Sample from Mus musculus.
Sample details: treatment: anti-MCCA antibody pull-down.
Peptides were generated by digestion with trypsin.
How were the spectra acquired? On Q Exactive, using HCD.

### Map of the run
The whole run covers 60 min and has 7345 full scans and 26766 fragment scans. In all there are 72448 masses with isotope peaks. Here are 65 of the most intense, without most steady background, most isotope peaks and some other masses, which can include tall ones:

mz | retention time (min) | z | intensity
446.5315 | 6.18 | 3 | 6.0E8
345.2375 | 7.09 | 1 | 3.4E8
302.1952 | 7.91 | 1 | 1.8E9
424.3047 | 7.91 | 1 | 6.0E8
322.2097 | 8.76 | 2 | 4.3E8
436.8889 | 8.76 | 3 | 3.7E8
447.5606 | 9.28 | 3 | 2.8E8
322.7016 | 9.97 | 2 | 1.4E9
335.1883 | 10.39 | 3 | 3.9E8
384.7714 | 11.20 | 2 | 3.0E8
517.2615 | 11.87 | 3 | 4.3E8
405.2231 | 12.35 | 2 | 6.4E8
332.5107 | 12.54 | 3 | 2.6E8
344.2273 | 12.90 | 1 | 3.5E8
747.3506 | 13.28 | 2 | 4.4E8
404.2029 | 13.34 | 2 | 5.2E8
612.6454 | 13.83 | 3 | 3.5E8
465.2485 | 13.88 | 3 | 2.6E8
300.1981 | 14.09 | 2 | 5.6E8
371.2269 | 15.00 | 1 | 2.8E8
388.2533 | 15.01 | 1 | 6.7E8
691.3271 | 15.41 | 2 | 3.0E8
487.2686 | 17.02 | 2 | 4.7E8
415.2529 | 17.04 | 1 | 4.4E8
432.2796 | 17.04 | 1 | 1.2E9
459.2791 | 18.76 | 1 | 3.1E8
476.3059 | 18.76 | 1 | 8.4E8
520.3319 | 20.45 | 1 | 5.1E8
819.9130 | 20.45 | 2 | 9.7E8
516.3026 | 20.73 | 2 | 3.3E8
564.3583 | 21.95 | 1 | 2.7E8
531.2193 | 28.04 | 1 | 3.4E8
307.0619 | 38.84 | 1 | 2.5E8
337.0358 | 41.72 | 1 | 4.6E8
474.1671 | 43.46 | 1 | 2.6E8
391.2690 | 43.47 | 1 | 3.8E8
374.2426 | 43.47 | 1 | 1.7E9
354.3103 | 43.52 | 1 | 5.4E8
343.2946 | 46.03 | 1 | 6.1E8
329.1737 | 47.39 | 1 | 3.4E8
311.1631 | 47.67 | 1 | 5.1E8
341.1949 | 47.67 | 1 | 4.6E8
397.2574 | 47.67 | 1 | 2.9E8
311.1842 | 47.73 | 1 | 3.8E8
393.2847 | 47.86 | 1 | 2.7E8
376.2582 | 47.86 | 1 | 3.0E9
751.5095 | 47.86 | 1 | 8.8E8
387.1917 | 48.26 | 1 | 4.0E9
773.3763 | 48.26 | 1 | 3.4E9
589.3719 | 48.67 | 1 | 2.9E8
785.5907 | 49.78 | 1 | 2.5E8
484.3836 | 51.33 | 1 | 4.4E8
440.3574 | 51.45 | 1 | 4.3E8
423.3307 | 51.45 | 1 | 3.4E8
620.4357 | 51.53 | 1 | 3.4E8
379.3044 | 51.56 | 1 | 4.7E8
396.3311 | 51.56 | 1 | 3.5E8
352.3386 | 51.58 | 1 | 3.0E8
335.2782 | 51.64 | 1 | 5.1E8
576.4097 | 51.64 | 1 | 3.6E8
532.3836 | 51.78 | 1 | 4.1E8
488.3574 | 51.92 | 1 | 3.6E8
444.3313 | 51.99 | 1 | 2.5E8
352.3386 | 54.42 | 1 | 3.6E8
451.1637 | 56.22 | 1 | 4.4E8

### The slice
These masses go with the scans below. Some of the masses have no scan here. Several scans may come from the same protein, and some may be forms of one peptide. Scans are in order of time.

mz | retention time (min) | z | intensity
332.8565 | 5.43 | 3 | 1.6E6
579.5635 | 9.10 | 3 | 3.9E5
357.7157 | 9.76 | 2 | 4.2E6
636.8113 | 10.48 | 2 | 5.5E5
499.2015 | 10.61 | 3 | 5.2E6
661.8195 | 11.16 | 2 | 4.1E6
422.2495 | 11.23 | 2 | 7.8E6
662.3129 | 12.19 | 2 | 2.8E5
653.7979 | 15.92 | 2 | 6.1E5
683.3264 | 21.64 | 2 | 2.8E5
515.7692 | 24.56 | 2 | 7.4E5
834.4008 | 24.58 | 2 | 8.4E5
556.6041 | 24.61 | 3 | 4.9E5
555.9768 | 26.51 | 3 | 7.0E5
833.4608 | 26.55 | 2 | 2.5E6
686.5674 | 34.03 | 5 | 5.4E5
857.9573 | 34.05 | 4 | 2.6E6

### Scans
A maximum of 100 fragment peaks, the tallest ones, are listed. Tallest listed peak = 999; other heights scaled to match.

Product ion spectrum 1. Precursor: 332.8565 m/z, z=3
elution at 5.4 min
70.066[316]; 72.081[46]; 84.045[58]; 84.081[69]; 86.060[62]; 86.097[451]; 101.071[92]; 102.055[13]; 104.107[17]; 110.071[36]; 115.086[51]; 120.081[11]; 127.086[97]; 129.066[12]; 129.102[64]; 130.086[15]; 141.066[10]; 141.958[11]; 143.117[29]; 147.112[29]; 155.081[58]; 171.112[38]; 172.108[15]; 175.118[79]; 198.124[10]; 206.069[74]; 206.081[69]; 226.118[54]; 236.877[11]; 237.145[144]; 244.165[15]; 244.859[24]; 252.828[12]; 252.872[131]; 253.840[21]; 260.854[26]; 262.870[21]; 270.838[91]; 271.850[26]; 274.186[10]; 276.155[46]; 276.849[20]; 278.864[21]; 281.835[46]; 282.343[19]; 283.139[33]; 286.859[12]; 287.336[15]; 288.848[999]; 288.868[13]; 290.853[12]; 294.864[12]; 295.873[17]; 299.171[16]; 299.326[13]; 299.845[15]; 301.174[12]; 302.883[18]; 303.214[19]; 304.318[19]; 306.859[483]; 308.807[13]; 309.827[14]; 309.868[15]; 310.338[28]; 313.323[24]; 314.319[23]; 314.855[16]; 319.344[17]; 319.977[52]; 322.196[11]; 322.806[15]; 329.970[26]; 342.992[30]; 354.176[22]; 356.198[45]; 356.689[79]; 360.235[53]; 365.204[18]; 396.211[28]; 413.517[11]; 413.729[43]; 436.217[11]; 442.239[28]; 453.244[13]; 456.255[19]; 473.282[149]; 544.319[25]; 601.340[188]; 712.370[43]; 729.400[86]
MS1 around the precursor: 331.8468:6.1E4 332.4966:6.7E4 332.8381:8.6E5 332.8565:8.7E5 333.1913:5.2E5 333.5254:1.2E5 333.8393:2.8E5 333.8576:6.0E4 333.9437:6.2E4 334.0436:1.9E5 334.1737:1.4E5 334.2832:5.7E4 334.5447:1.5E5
Potential peptides: {"LGPQGAP[+15.9949]GKR": "strong"}
From: Collagen alpha-2(V) chain (Col5a2, Q3U962)
Matched peaks:
- y1, 175.12
- y2, 303.21
- y3, 360.24
- y4, 473.28
- y4^2, 237.15
- y5, 544.32
- y6, 601.34
- y6^2, 301.17
- y7, 729.40
- y7^2, 365.20
- y8^2, 413.73
- y8^3, 276.16
- y9^2, 442.24
- b2, 171.11
- b5, 453.24
- y3-NH3^2, 172.11
- y4-NH3, 456.26
- y7-NH3, 712.37
- y7-NH3^2, 356.69
- b5-NH3, 436.22
- a2, 143.12
- internal GPQ, 283.14
- internal P[+15.9949]GK, 299.17
- internal PQGA, 354.18
- imm P, 70.07
- imm Q-NH3, 84.05
- imm K-NH3, 84.08
- imm L/I, 86.10
- imm Q, 101.07

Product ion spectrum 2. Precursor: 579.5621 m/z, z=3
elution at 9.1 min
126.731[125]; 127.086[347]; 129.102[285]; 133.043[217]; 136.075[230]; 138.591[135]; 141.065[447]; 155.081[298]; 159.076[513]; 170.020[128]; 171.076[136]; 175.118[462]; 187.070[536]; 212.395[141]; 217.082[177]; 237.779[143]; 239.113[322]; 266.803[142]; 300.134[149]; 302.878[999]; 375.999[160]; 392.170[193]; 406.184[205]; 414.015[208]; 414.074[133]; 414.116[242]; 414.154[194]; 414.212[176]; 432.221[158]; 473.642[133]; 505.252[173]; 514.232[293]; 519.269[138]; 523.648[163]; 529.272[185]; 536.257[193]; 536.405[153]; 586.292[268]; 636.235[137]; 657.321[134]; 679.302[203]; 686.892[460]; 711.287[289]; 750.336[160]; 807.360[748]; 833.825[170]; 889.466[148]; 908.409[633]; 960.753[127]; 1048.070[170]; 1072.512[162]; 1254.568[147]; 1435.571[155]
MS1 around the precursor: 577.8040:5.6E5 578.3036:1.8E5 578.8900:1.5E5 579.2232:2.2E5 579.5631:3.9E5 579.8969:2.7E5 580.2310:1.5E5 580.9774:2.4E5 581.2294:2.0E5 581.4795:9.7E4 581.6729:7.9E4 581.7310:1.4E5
Potential peptides: {"ADEC[+57.0215]DTHTGAC[+71.0371]LGC[+57.0215]R": "strong"}
From: Laminin subunit beta-2 (Lamb2, Q61292)
Matched peaks:
- y1, 175.12
- y3, 392.17
- y4, 505.25
- y5, 679.30
- y6, 750.34
- y7, 807.36
- y8, 908.41
- y12^2, 711.29
- b2, 187.07
- y9-H2O^2, 514.23
- a2, 159.08
- imm C(cam), 133.04

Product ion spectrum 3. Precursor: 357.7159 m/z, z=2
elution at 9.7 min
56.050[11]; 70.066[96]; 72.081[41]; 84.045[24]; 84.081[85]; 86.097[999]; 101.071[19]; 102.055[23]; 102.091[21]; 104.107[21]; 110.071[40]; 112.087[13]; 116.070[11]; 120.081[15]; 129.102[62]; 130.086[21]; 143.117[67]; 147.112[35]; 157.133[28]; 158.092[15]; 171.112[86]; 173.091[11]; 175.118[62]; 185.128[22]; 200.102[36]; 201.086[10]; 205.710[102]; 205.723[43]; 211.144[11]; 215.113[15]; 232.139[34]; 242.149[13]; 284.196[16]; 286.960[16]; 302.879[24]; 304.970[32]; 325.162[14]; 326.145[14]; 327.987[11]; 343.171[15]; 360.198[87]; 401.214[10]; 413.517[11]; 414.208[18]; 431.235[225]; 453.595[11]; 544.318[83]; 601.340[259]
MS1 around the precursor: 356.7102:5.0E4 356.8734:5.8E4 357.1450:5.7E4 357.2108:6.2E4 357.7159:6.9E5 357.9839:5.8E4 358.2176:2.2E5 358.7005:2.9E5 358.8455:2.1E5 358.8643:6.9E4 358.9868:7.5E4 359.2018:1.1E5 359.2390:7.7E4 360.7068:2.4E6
Potential peptides: {"LGLAQGR": "very strong"}
From: Laminin subunit alpha-5 (Lama5, Q61001)
Matched peaks:
- y1, 175.12
- y2, 232.14
- y3, 360.20
- y4, 431.24
- y5, 544.32
- y6, 601.34
- b2, 171.11
- b3, 284.20
- y1-NH3, 158.09
- y2-NH3, 215.11
- y3-NH3, 343.17
- y4-NH3, 414.21
- a2, 143.12
- internal LA-CO, 157.13
- internal LA, 185.13
- internal AQ, 200.10
- internal GLA, 242.15
- imm Q-NH3, 84.05
- imm L/I, 86.10
- imm Q, 101.07
- imm R-NH3, 112.09

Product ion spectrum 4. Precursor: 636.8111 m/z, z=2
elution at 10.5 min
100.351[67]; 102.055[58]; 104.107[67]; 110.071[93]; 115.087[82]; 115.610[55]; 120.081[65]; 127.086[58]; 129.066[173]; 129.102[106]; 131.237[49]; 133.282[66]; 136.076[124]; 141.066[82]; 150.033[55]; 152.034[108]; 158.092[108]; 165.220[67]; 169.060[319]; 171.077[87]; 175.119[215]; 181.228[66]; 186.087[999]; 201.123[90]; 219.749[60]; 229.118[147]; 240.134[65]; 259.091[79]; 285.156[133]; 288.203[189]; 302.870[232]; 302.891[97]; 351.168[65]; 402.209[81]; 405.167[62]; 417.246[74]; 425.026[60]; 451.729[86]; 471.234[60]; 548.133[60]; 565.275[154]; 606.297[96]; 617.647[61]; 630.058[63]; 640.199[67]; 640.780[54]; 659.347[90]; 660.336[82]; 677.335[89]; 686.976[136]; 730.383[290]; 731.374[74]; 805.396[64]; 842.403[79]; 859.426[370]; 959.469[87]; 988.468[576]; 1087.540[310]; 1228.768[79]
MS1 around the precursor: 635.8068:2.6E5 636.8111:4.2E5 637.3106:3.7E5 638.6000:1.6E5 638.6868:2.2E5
Potential peptides: {"GQVEQ[+0.9840]ANQELR": "strong", "GQVEQANQ[+0.9840]ELR": "very weak", "GQVEQAN[+0.9840]QELR": "very weak"}
The fragments leave the site open.
From: Laminin subunit beta-2 (Lamb2, Q61292)
Matched peaks for the first candidate:
- y1, 175.12
- y2, 288.20
- y3, 417.25
- y5, 659.35
- y6, 730.38
- y7, 859.43
- y8, 988.47
- y9, 1087.54
- b2, 186.09
- b3, 285.16
- y7-NH3, 842.40
- b2-NH3, 169.06
- a2, 158.09
- internal VE-CO, 201.12
- internal VE, 229.12
- internal EQ[+0.9840], 259.09
- imm E, 102.06

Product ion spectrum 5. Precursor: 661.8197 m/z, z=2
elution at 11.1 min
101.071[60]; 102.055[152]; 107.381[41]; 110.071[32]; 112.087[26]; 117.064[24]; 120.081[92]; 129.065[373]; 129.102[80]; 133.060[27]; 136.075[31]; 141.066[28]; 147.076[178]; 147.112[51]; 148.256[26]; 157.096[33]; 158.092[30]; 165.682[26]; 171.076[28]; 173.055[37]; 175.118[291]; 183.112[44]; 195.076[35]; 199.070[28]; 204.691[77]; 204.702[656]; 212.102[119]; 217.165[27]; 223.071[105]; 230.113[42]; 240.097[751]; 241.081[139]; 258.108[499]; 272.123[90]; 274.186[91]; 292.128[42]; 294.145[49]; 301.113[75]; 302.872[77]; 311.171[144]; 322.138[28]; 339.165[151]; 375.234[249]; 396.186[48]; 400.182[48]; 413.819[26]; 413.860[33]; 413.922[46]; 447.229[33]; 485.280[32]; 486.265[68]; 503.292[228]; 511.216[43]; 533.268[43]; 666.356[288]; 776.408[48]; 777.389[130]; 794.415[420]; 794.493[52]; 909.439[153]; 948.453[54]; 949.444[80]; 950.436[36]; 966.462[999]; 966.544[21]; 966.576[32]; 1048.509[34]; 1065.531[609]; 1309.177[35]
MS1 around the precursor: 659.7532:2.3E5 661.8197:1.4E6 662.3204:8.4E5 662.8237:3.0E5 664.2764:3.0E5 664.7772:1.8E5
Potential peptides: {"EQVGDQYQTVR": "very strong"}
From: Laminin subunit beta-2 (Lamb2, Q61292)
Matched peaks:
- y1, 175.12
- y2, 274.19
- y3, 375.23
- y4, 503.29
- y5, 666.36
- y6, 794.42
- y7, 909.44
- y8, 966.46
- y9, 1065.53
- y9^2, 533.27
- b2, 258.11
- y1-NH3, 158.09
- y4-H2O, 485.28
- y4-NH3, 486.27
- y6-H2O, 776.41
- y6-NH3, 777.39
- y8-H2O, 948.45
- y9-NH3, 1048.51
- b2-H2O, 240.10
- b2-NH3, 241.08
- b3-H2O, 339.17
- b4-H2O, 396.19
- b5-H2O, 511.22
- a1, 102.06
- a2, 230.11
- internal VG-CO, 129.10
- internal VG, 157.10
- internal GD, 173.06
- internal VGD, 272.12
- internal QY, 292.13
- internal GDQ, 301.11
- internal QVGD, 400.18
- imm Q, 101.07
- imm R-NH3, 112.09
- imm Y, 136.08

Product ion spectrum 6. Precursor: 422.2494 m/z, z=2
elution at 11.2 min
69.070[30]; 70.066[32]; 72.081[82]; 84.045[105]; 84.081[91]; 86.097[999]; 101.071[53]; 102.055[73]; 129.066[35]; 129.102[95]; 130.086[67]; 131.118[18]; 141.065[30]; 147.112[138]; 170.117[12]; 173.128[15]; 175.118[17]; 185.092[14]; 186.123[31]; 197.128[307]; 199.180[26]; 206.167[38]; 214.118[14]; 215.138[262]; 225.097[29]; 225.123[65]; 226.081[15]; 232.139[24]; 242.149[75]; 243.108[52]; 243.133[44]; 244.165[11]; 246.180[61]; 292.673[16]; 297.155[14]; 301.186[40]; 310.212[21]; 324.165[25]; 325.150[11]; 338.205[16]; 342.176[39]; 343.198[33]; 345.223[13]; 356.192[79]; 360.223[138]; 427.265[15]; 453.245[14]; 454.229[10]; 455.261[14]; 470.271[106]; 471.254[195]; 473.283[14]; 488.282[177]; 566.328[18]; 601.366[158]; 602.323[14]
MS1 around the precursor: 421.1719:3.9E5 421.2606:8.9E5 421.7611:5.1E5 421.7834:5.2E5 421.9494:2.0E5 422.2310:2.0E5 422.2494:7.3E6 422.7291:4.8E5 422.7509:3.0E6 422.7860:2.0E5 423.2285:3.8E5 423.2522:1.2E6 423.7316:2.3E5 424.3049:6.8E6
Potential peptides: {"ELIQNVK": "very strong"}
From: Laminin subunit beta-2 (Lamb2, Q61292)
Matched peaks:
- y1, 147.11
- y2, 246.18
- y3, 360.22
- y4, 488.28
- y5, 601.37
- y5^2, 301.19
- b2, 243.13
- y1-H2O, 129.10
- y1-NH3, 130.09
- y3-NH3, 343.20
- y4-H2O, 470.27
- y4-NH3, 471.25
- y5-NH3^2, 292.67
- b2-H2O, 225.12
- b3-H2O, 338.21
- a1, 102.06
- a2, 215.14
- internal NV-CO, 186.12
- internal NV, 214.12
- internal IQ, 242.15
- internal QN, 243.11
- internal QNV, 342.18
- internal IQN, 356.19
- internal IQNV, 455.26
- imm V, 72.08
- imm E-H2O, 84.05
- imm K-NH3, 84.08
- imm L/I, 86.10
- imm Q, 101.07

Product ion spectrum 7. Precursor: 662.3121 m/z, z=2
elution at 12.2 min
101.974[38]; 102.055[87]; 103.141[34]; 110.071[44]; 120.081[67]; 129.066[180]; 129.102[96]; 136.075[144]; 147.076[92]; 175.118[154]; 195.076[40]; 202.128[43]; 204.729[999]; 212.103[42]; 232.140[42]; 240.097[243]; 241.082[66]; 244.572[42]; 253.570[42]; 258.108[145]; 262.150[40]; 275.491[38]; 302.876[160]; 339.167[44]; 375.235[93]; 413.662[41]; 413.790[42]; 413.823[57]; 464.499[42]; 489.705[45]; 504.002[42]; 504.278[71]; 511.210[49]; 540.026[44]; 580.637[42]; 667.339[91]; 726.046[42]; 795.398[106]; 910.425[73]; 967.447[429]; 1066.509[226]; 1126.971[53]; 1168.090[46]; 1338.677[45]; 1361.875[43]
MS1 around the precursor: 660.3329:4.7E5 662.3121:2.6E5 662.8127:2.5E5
Compared with scan 5, this peptide measures about 0.98 Da heavier. Recurring here: that scan's b2, y1 and y3. Shifted by that mass: scan 5's y4 to 504.28, y5 to 667.34, y6 to 795.40, y7 to 910.43, y8 to 967.45.
Potential peptides: {"EQVGDQYQ[+0.9840]TVR": "very strong"}
From: Laminin subunit beta-2 (Lamb2, Q61292)
Matched peaks:
- y1, 175.12
- y3, 375.24
- y4, 504.28
- y5, 667.34
- y6, 795.40
- y7, 910.43
- y8, 967.45
- y9, 1066.51
- b2, 258.11
- b2-H2O, 240.10
- b2-NH3, 241.08
- b3-H2O, 339.17
- b5-H2O, 511.21
- a1, 102.06
- imm Y, 136.08

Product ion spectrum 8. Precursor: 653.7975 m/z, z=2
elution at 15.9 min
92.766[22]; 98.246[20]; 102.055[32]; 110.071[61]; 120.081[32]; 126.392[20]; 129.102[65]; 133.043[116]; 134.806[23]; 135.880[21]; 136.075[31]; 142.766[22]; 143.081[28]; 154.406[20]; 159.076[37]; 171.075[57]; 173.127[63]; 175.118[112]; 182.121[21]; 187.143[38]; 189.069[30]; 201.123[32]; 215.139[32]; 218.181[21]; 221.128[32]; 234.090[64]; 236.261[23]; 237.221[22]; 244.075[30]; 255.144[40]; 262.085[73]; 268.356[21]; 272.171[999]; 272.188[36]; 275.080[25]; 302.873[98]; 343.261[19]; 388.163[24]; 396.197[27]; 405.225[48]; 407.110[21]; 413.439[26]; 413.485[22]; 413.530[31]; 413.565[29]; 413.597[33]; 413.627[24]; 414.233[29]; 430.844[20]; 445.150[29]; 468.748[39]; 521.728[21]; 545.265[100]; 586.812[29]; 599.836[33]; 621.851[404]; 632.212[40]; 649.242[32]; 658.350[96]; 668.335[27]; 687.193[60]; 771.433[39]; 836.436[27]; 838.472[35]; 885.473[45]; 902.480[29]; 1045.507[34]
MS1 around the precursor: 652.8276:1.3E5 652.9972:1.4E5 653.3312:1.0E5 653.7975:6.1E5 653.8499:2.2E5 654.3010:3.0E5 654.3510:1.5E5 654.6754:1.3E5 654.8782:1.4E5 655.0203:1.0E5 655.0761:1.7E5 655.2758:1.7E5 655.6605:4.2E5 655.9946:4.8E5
Potential peptides: {"C[+57.0215]TC[+57.0215]NLLGTDPR": "very strong"}
From: Laminin subunit beta-2 (Lamb2, Q61292)
Matched peaks:
- y1, 175.12
- y2, 272.17
- y5, 545.27
- y6, 658.35
- y7, 771.43
- y8, 885.47
- y9, 1045.51
- b2, 262.09
- b5, 649.24
- y2-NH3, 255.14
- b2-H2O, 244.08
- b5-NH3, 632.21
- a1, 133.04
- a2, 234.09
- internal GT, 159.08
- internal C[+57.0215]N, 275.08
- internal C[+57.0215]NL, 388.16

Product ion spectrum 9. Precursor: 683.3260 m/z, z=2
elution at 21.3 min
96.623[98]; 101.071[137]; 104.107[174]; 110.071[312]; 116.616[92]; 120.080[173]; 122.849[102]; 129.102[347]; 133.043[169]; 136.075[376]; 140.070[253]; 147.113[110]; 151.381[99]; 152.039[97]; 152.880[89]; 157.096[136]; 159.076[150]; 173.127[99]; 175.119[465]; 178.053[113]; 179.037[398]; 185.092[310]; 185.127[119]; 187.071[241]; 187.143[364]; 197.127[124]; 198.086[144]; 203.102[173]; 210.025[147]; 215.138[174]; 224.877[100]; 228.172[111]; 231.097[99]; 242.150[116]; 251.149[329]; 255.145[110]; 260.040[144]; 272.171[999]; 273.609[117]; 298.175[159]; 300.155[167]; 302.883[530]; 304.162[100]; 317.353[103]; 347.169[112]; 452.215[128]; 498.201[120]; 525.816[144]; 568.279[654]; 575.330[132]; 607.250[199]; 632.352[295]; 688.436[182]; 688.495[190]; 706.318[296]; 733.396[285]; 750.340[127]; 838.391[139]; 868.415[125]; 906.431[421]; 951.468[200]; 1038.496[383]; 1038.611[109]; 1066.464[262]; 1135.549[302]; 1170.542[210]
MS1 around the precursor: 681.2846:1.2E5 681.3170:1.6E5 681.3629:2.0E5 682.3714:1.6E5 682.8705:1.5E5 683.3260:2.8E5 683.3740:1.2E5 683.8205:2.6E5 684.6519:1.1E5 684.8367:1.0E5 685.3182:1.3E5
Potential peptides: {"ETPSW[+31.9898]TGPGFVR": "strong"}
From: Laminin subunit beta-2 (Lamb2, Q61292)
Matched peaks:
- y1, 175.12
- y5, 575.33
- y6, 632.35
- y7, 733.40
- y8, 951.47
- y9, 1038.50
- y10, 1135.55
- y10^2, 568.28
- b2, 231.10
- a2, 203.10
- a3, 300.16
- internal GFV, 304.16
- imm F, 120.08

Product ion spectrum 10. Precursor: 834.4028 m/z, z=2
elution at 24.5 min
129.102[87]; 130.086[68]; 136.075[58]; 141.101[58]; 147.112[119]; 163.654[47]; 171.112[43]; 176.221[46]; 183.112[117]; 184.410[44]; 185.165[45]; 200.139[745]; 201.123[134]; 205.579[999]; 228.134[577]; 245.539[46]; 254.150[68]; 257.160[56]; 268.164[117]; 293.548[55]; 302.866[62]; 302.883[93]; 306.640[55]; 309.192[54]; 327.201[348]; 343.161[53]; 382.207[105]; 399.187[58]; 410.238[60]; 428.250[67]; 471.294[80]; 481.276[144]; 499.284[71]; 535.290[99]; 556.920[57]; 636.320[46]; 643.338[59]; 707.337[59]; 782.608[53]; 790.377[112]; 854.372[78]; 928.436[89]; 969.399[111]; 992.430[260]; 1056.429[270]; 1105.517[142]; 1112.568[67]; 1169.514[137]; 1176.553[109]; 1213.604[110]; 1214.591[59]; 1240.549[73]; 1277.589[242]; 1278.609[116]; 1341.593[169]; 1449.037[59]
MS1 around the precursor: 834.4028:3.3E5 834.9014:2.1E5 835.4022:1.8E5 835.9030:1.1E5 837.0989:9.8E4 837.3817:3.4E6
Potential peptides: {"NLVTALSDM[+15.9949]GDM[+15.9949]LQK": "very strong"}
From: Collagen alpha-1(XV) chain (Col15a1, O35206)
Matched peaks:
- y1, 147.11
- y4, 535.29
- y6, 707.34
- y7, 854.37
- y8, 969.40
- y9, 1056.43
- y10, 1169.51
- y11, 1240.55
- y12, 1341.59
- b2, 228.13
- b3, 327.20
- b4, 428.25
- b5, 499.28
- y1-H2O, 129.10
- y1-NH3, 130.09
- y2-H2O, 257.16
- y6-CH4SO, 643.34
- y7-CH4SO, 790.38
- y9-CH4SO, 992.43
- y10-CH4SO, 1105.52
- y11-CH4SO, 1176.55
- b3-H2O, 309.19
- b4-H2O, 410.24
- b5-H2O, 481.28
- a2, 200.14
- a5, 471.29
- internal VT-H2O, 183.11
- internal VT, 201.12

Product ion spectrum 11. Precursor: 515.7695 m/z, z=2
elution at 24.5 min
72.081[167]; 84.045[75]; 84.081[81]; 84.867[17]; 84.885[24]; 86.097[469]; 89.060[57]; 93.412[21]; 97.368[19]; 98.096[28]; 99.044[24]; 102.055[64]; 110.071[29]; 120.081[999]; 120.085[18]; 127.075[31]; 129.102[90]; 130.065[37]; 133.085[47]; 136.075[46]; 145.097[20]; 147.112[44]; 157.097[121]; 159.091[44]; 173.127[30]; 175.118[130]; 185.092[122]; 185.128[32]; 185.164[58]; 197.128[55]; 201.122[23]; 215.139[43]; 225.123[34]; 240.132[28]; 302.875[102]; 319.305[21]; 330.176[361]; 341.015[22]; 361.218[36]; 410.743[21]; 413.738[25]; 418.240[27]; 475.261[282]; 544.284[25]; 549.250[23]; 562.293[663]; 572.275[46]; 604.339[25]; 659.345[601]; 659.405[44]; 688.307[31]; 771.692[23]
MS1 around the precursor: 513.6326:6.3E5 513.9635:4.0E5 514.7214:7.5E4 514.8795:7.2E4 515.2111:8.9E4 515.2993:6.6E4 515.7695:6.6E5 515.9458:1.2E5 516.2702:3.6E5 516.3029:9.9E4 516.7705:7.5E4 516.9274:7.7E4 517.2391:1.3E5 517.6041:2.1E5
Potential peptides: {"[-17.0265]-QLFPSGGSVR": "very strong"}
From: Laminin subunit alpha-5 (Lama5, Q61001)
Matched peaks:
- y1, 175.12
- y3, 361.22
- y4, 418.24
- y5, 475.26
- y6, 562.29
- y7, 659.35
- y7^2, 330.18
- b2, 225.12
- y6-H2O, 544.28
- a1, 84.05
- a2, 197.13
- internal PS-CO, 157.10
- internal PS, 185.09
- imm V, 72.08
- imm L/I, 86.10
- imm F, 120.08

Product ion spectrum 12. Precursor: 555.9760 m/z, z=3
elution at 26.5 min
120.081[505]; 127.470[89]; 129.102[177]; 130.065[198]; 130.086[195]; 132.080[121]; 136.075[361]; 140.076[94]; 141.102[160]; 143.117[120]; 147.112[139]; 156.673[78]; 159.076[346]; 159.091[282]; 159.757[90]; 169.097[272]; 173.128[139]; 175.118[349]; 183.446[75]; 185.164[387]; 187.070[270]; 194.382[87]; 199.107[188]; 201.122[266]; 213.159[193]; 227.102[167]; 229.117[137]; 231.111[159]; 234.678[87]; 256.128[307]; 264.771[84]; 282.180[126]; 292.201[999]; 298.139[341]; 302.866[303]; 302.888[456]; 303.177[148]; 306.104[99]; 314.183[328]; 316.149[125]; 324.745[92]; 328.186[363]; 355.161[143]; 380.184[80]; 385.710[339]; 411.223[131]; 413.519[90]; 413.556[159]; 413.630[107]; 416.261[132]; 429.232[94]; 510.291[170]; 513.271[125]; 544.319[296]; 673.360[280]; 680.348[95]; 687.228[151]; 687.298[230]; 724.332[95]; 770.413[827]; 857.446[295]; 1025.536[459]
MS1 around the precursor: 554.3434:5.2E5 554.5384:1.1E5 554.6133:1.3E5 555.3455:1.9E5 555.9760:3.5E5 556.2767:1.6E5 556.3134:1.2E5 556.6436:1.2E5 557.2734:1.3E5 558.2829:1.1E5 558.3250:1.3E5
Potential peptides: {"VLDISIPASPEQIQR": "very strong"}
From: Laminin subunit beta-2 (Lamb2, Q61292)
Matched peaks:
- y1, 175.12
- y2, 303.18
- y3, 416.26
- y4, 544.32
- y5, 673.36
- y6, 770.41
- y6^2, 385.71
- y7, 857.45
- y9, 1025.54
- y9^2, 513.27
- b2, 213.16
- b3, 328.19
- b5-H2O, 510.29
- a2, 185.16
- internal PAS, 256.13
- internal IPA, 282.18
- internal DIS-H2O, 298.14
- internal DIS, 316.15
- internal PEQ, 355.16
- internal LDIS, 429.23

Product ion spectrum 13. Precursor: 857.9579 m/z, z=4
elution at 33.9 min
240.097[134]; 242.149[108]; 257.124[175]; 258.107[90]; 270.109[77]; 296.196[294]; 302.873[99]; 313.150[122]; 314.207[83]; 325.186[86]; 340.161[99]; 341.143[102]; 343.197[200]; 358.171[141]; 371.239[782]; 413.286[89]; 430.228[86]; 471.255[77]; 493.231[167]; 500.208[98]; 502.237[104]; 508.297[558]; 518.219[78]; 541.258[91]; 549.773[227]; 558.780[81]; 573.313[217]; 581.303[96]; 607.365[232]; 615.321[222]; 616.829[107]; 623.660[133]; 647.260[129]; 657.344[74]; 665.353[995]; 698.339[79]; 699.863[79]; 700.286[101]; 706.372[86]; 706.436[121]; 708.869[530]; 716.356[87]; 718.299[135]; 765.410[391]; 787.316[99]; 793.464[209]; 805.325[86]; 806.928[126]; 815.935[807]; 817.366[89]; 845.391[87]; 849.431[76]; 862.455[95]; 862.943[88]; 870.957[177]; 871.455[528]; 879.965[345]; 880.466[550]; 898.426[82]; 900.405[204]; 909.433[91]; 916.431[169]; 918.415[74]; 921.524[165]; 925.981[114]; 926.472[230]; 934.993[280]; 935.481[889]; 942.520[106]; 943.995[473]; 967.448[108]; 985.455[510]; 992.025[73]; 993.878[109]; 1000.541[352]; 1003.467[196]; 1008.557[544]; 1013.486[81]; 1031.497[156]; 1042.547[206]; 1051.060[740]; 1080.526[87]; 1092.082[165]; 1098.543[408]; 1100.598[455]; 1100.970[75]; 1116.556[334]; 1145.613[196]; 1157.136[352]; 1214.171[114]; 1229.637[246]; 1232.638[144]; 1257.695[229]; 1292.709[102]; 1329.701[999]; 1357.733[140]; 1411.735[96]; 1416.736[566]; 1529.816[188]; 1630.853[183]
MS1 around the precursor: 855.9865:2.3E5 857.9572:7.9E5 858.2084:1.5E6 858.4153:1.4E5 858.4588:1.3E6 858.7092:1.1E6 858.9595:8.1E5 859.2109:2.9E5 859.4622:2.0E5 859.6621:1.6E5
Potential peptides: {"VVSGSGTQEASILVTIQQTLSPSHSQSVVHPVR": "very strong"}
From: Basement membrane-specific heparan sulfate proteoglycan core protein (Hspg2, E9PZ16)
Matched peaks:
- y3, 371.24
- y4, 508.30
- y5, 607.37
- y6, 706.44
- y7, 793.46
- y8, 921.52
- y9, 1008.56
- y10, 1145.61
- y10^2, 573.31
- y11, 1232.64
- y11^2, 616.83
- y12, 1329.70
- y12^2, 665.35
- y13, 1416.74
- y13^2, 708.87
- y14, 1529.82
- y14^2, 765.41
- y15, 1630.85
- y15^2, 815.94
- y16^2, 879.97
- y17^2, 944.00
- y18^2, 1000.54
- y19^2, 1051.06
- y20^2, 1100.60
- y21^2, 1157.14
- y24^2, 1292.71
- b4, 343.20
- b5, 430.23
- b8, 716.36
- b9, 845.39
- b10, 916.43
- b11, 1003.47
- b12, 1116.56
- b13, 1229.64
- b28^2, 1411.74
- y13-H2O^2, 699.86
- y15-H2O^2, 806.93
- y16-H2O^2, 870.96
- y16-NH3^2, 871.46
- y17-H2O^2, 934.99
- y17-NH3^2, 935.48
- y18-NH3^2, 992.03
- y19-NH3^2, 1042.55
- y20-NH3^2, 1092.08
- b4-H2O, 325.19
- b8-H2O, 698.34
- b10-H2O, 898.43
- b11-H2O, 985.46
- b12-H2O, 1098.54
- internal QE-H2O, 240.10
- internal IQ, 242.15
- internal QQ, 257.12
- internal QE, 258.11
- internal SIL-H2O, 296.20
- internal SIL, 314.21
- internal QQT-H2O, 340.16
- internal QQT, 358.17
- internal TIQQ, 471.26
- y16^2 13C, 880.47

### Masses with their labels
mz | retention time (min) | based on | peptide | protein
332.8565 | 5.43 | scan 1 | LGPQGAP[+15.9949]GKR | Col5a2
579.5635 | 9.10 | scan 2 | ADEC[+57.0215]DTHTGAC[+71.0371]LGC[+57.0215]R | Lamb2
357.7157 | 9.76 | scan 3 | LGLAQGR | Lama5
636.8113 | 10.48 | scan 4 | GQVEQ[+0.9840]ANQELR (site uncertain) | Lamb2
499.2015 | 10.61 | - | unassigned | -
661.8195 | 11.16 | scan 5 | EQVGDQYQTVR | Lamb2
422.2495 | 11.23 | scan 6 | ELIQNVK | Lamb2
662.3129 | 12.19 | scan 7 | EQVGDQYQ[+0.9840]TVR | Lamb2
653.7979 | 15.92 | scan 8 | C[+57.0215]TC[+57.0215]NLLGTDPR | Lamb2
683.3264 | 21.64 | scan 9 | ETPSW[+31.9898]TGPGFVR | Lamb2
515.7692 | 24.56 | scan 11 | [-17.0265]-QLFPSGGSVR | Lama5
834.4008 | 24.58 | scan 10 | NLVTALSDM[+15.9949]GDM[+15.9949]LQK | Col15a1
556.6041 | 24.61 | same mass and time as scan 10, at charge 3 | NLVTALSDM[+15.9949]GDM[+15.9949]LQK | Col15a1
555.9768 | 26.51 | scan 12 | VLDISIPASPEQIQR | Lamb2
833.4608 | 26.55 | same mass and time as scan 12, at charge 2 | VLDISIPASPEQIQR | Lamb2
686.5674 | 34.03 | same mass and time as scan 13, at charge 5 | VVSGSGTQEASILVTIQQTLSPSHSQSVVHPVR | Hspg2
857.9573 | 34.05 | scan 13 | VVSGSGTQEASILVTIQQTLSPSHSQSVVHPVR | Hspg2

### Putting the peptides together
- Scans 2, 4, 5, 6, 7, 8, 9 and 12: 7 peptides of Laminin subunit beta-2 (Lamb2, Q61292). These scans cover residues 593-604, 884-898, 1039-1049, 1504-1521, 1541-1555 and 1705-1715 of its 1799 residues.
- Scans 3 and 11: 2 peptides of Laminin subunit alpha-5 (Lama5, Q61001). These scans cover residues 2585-2591 and 3083-3092 of its 3718 residues.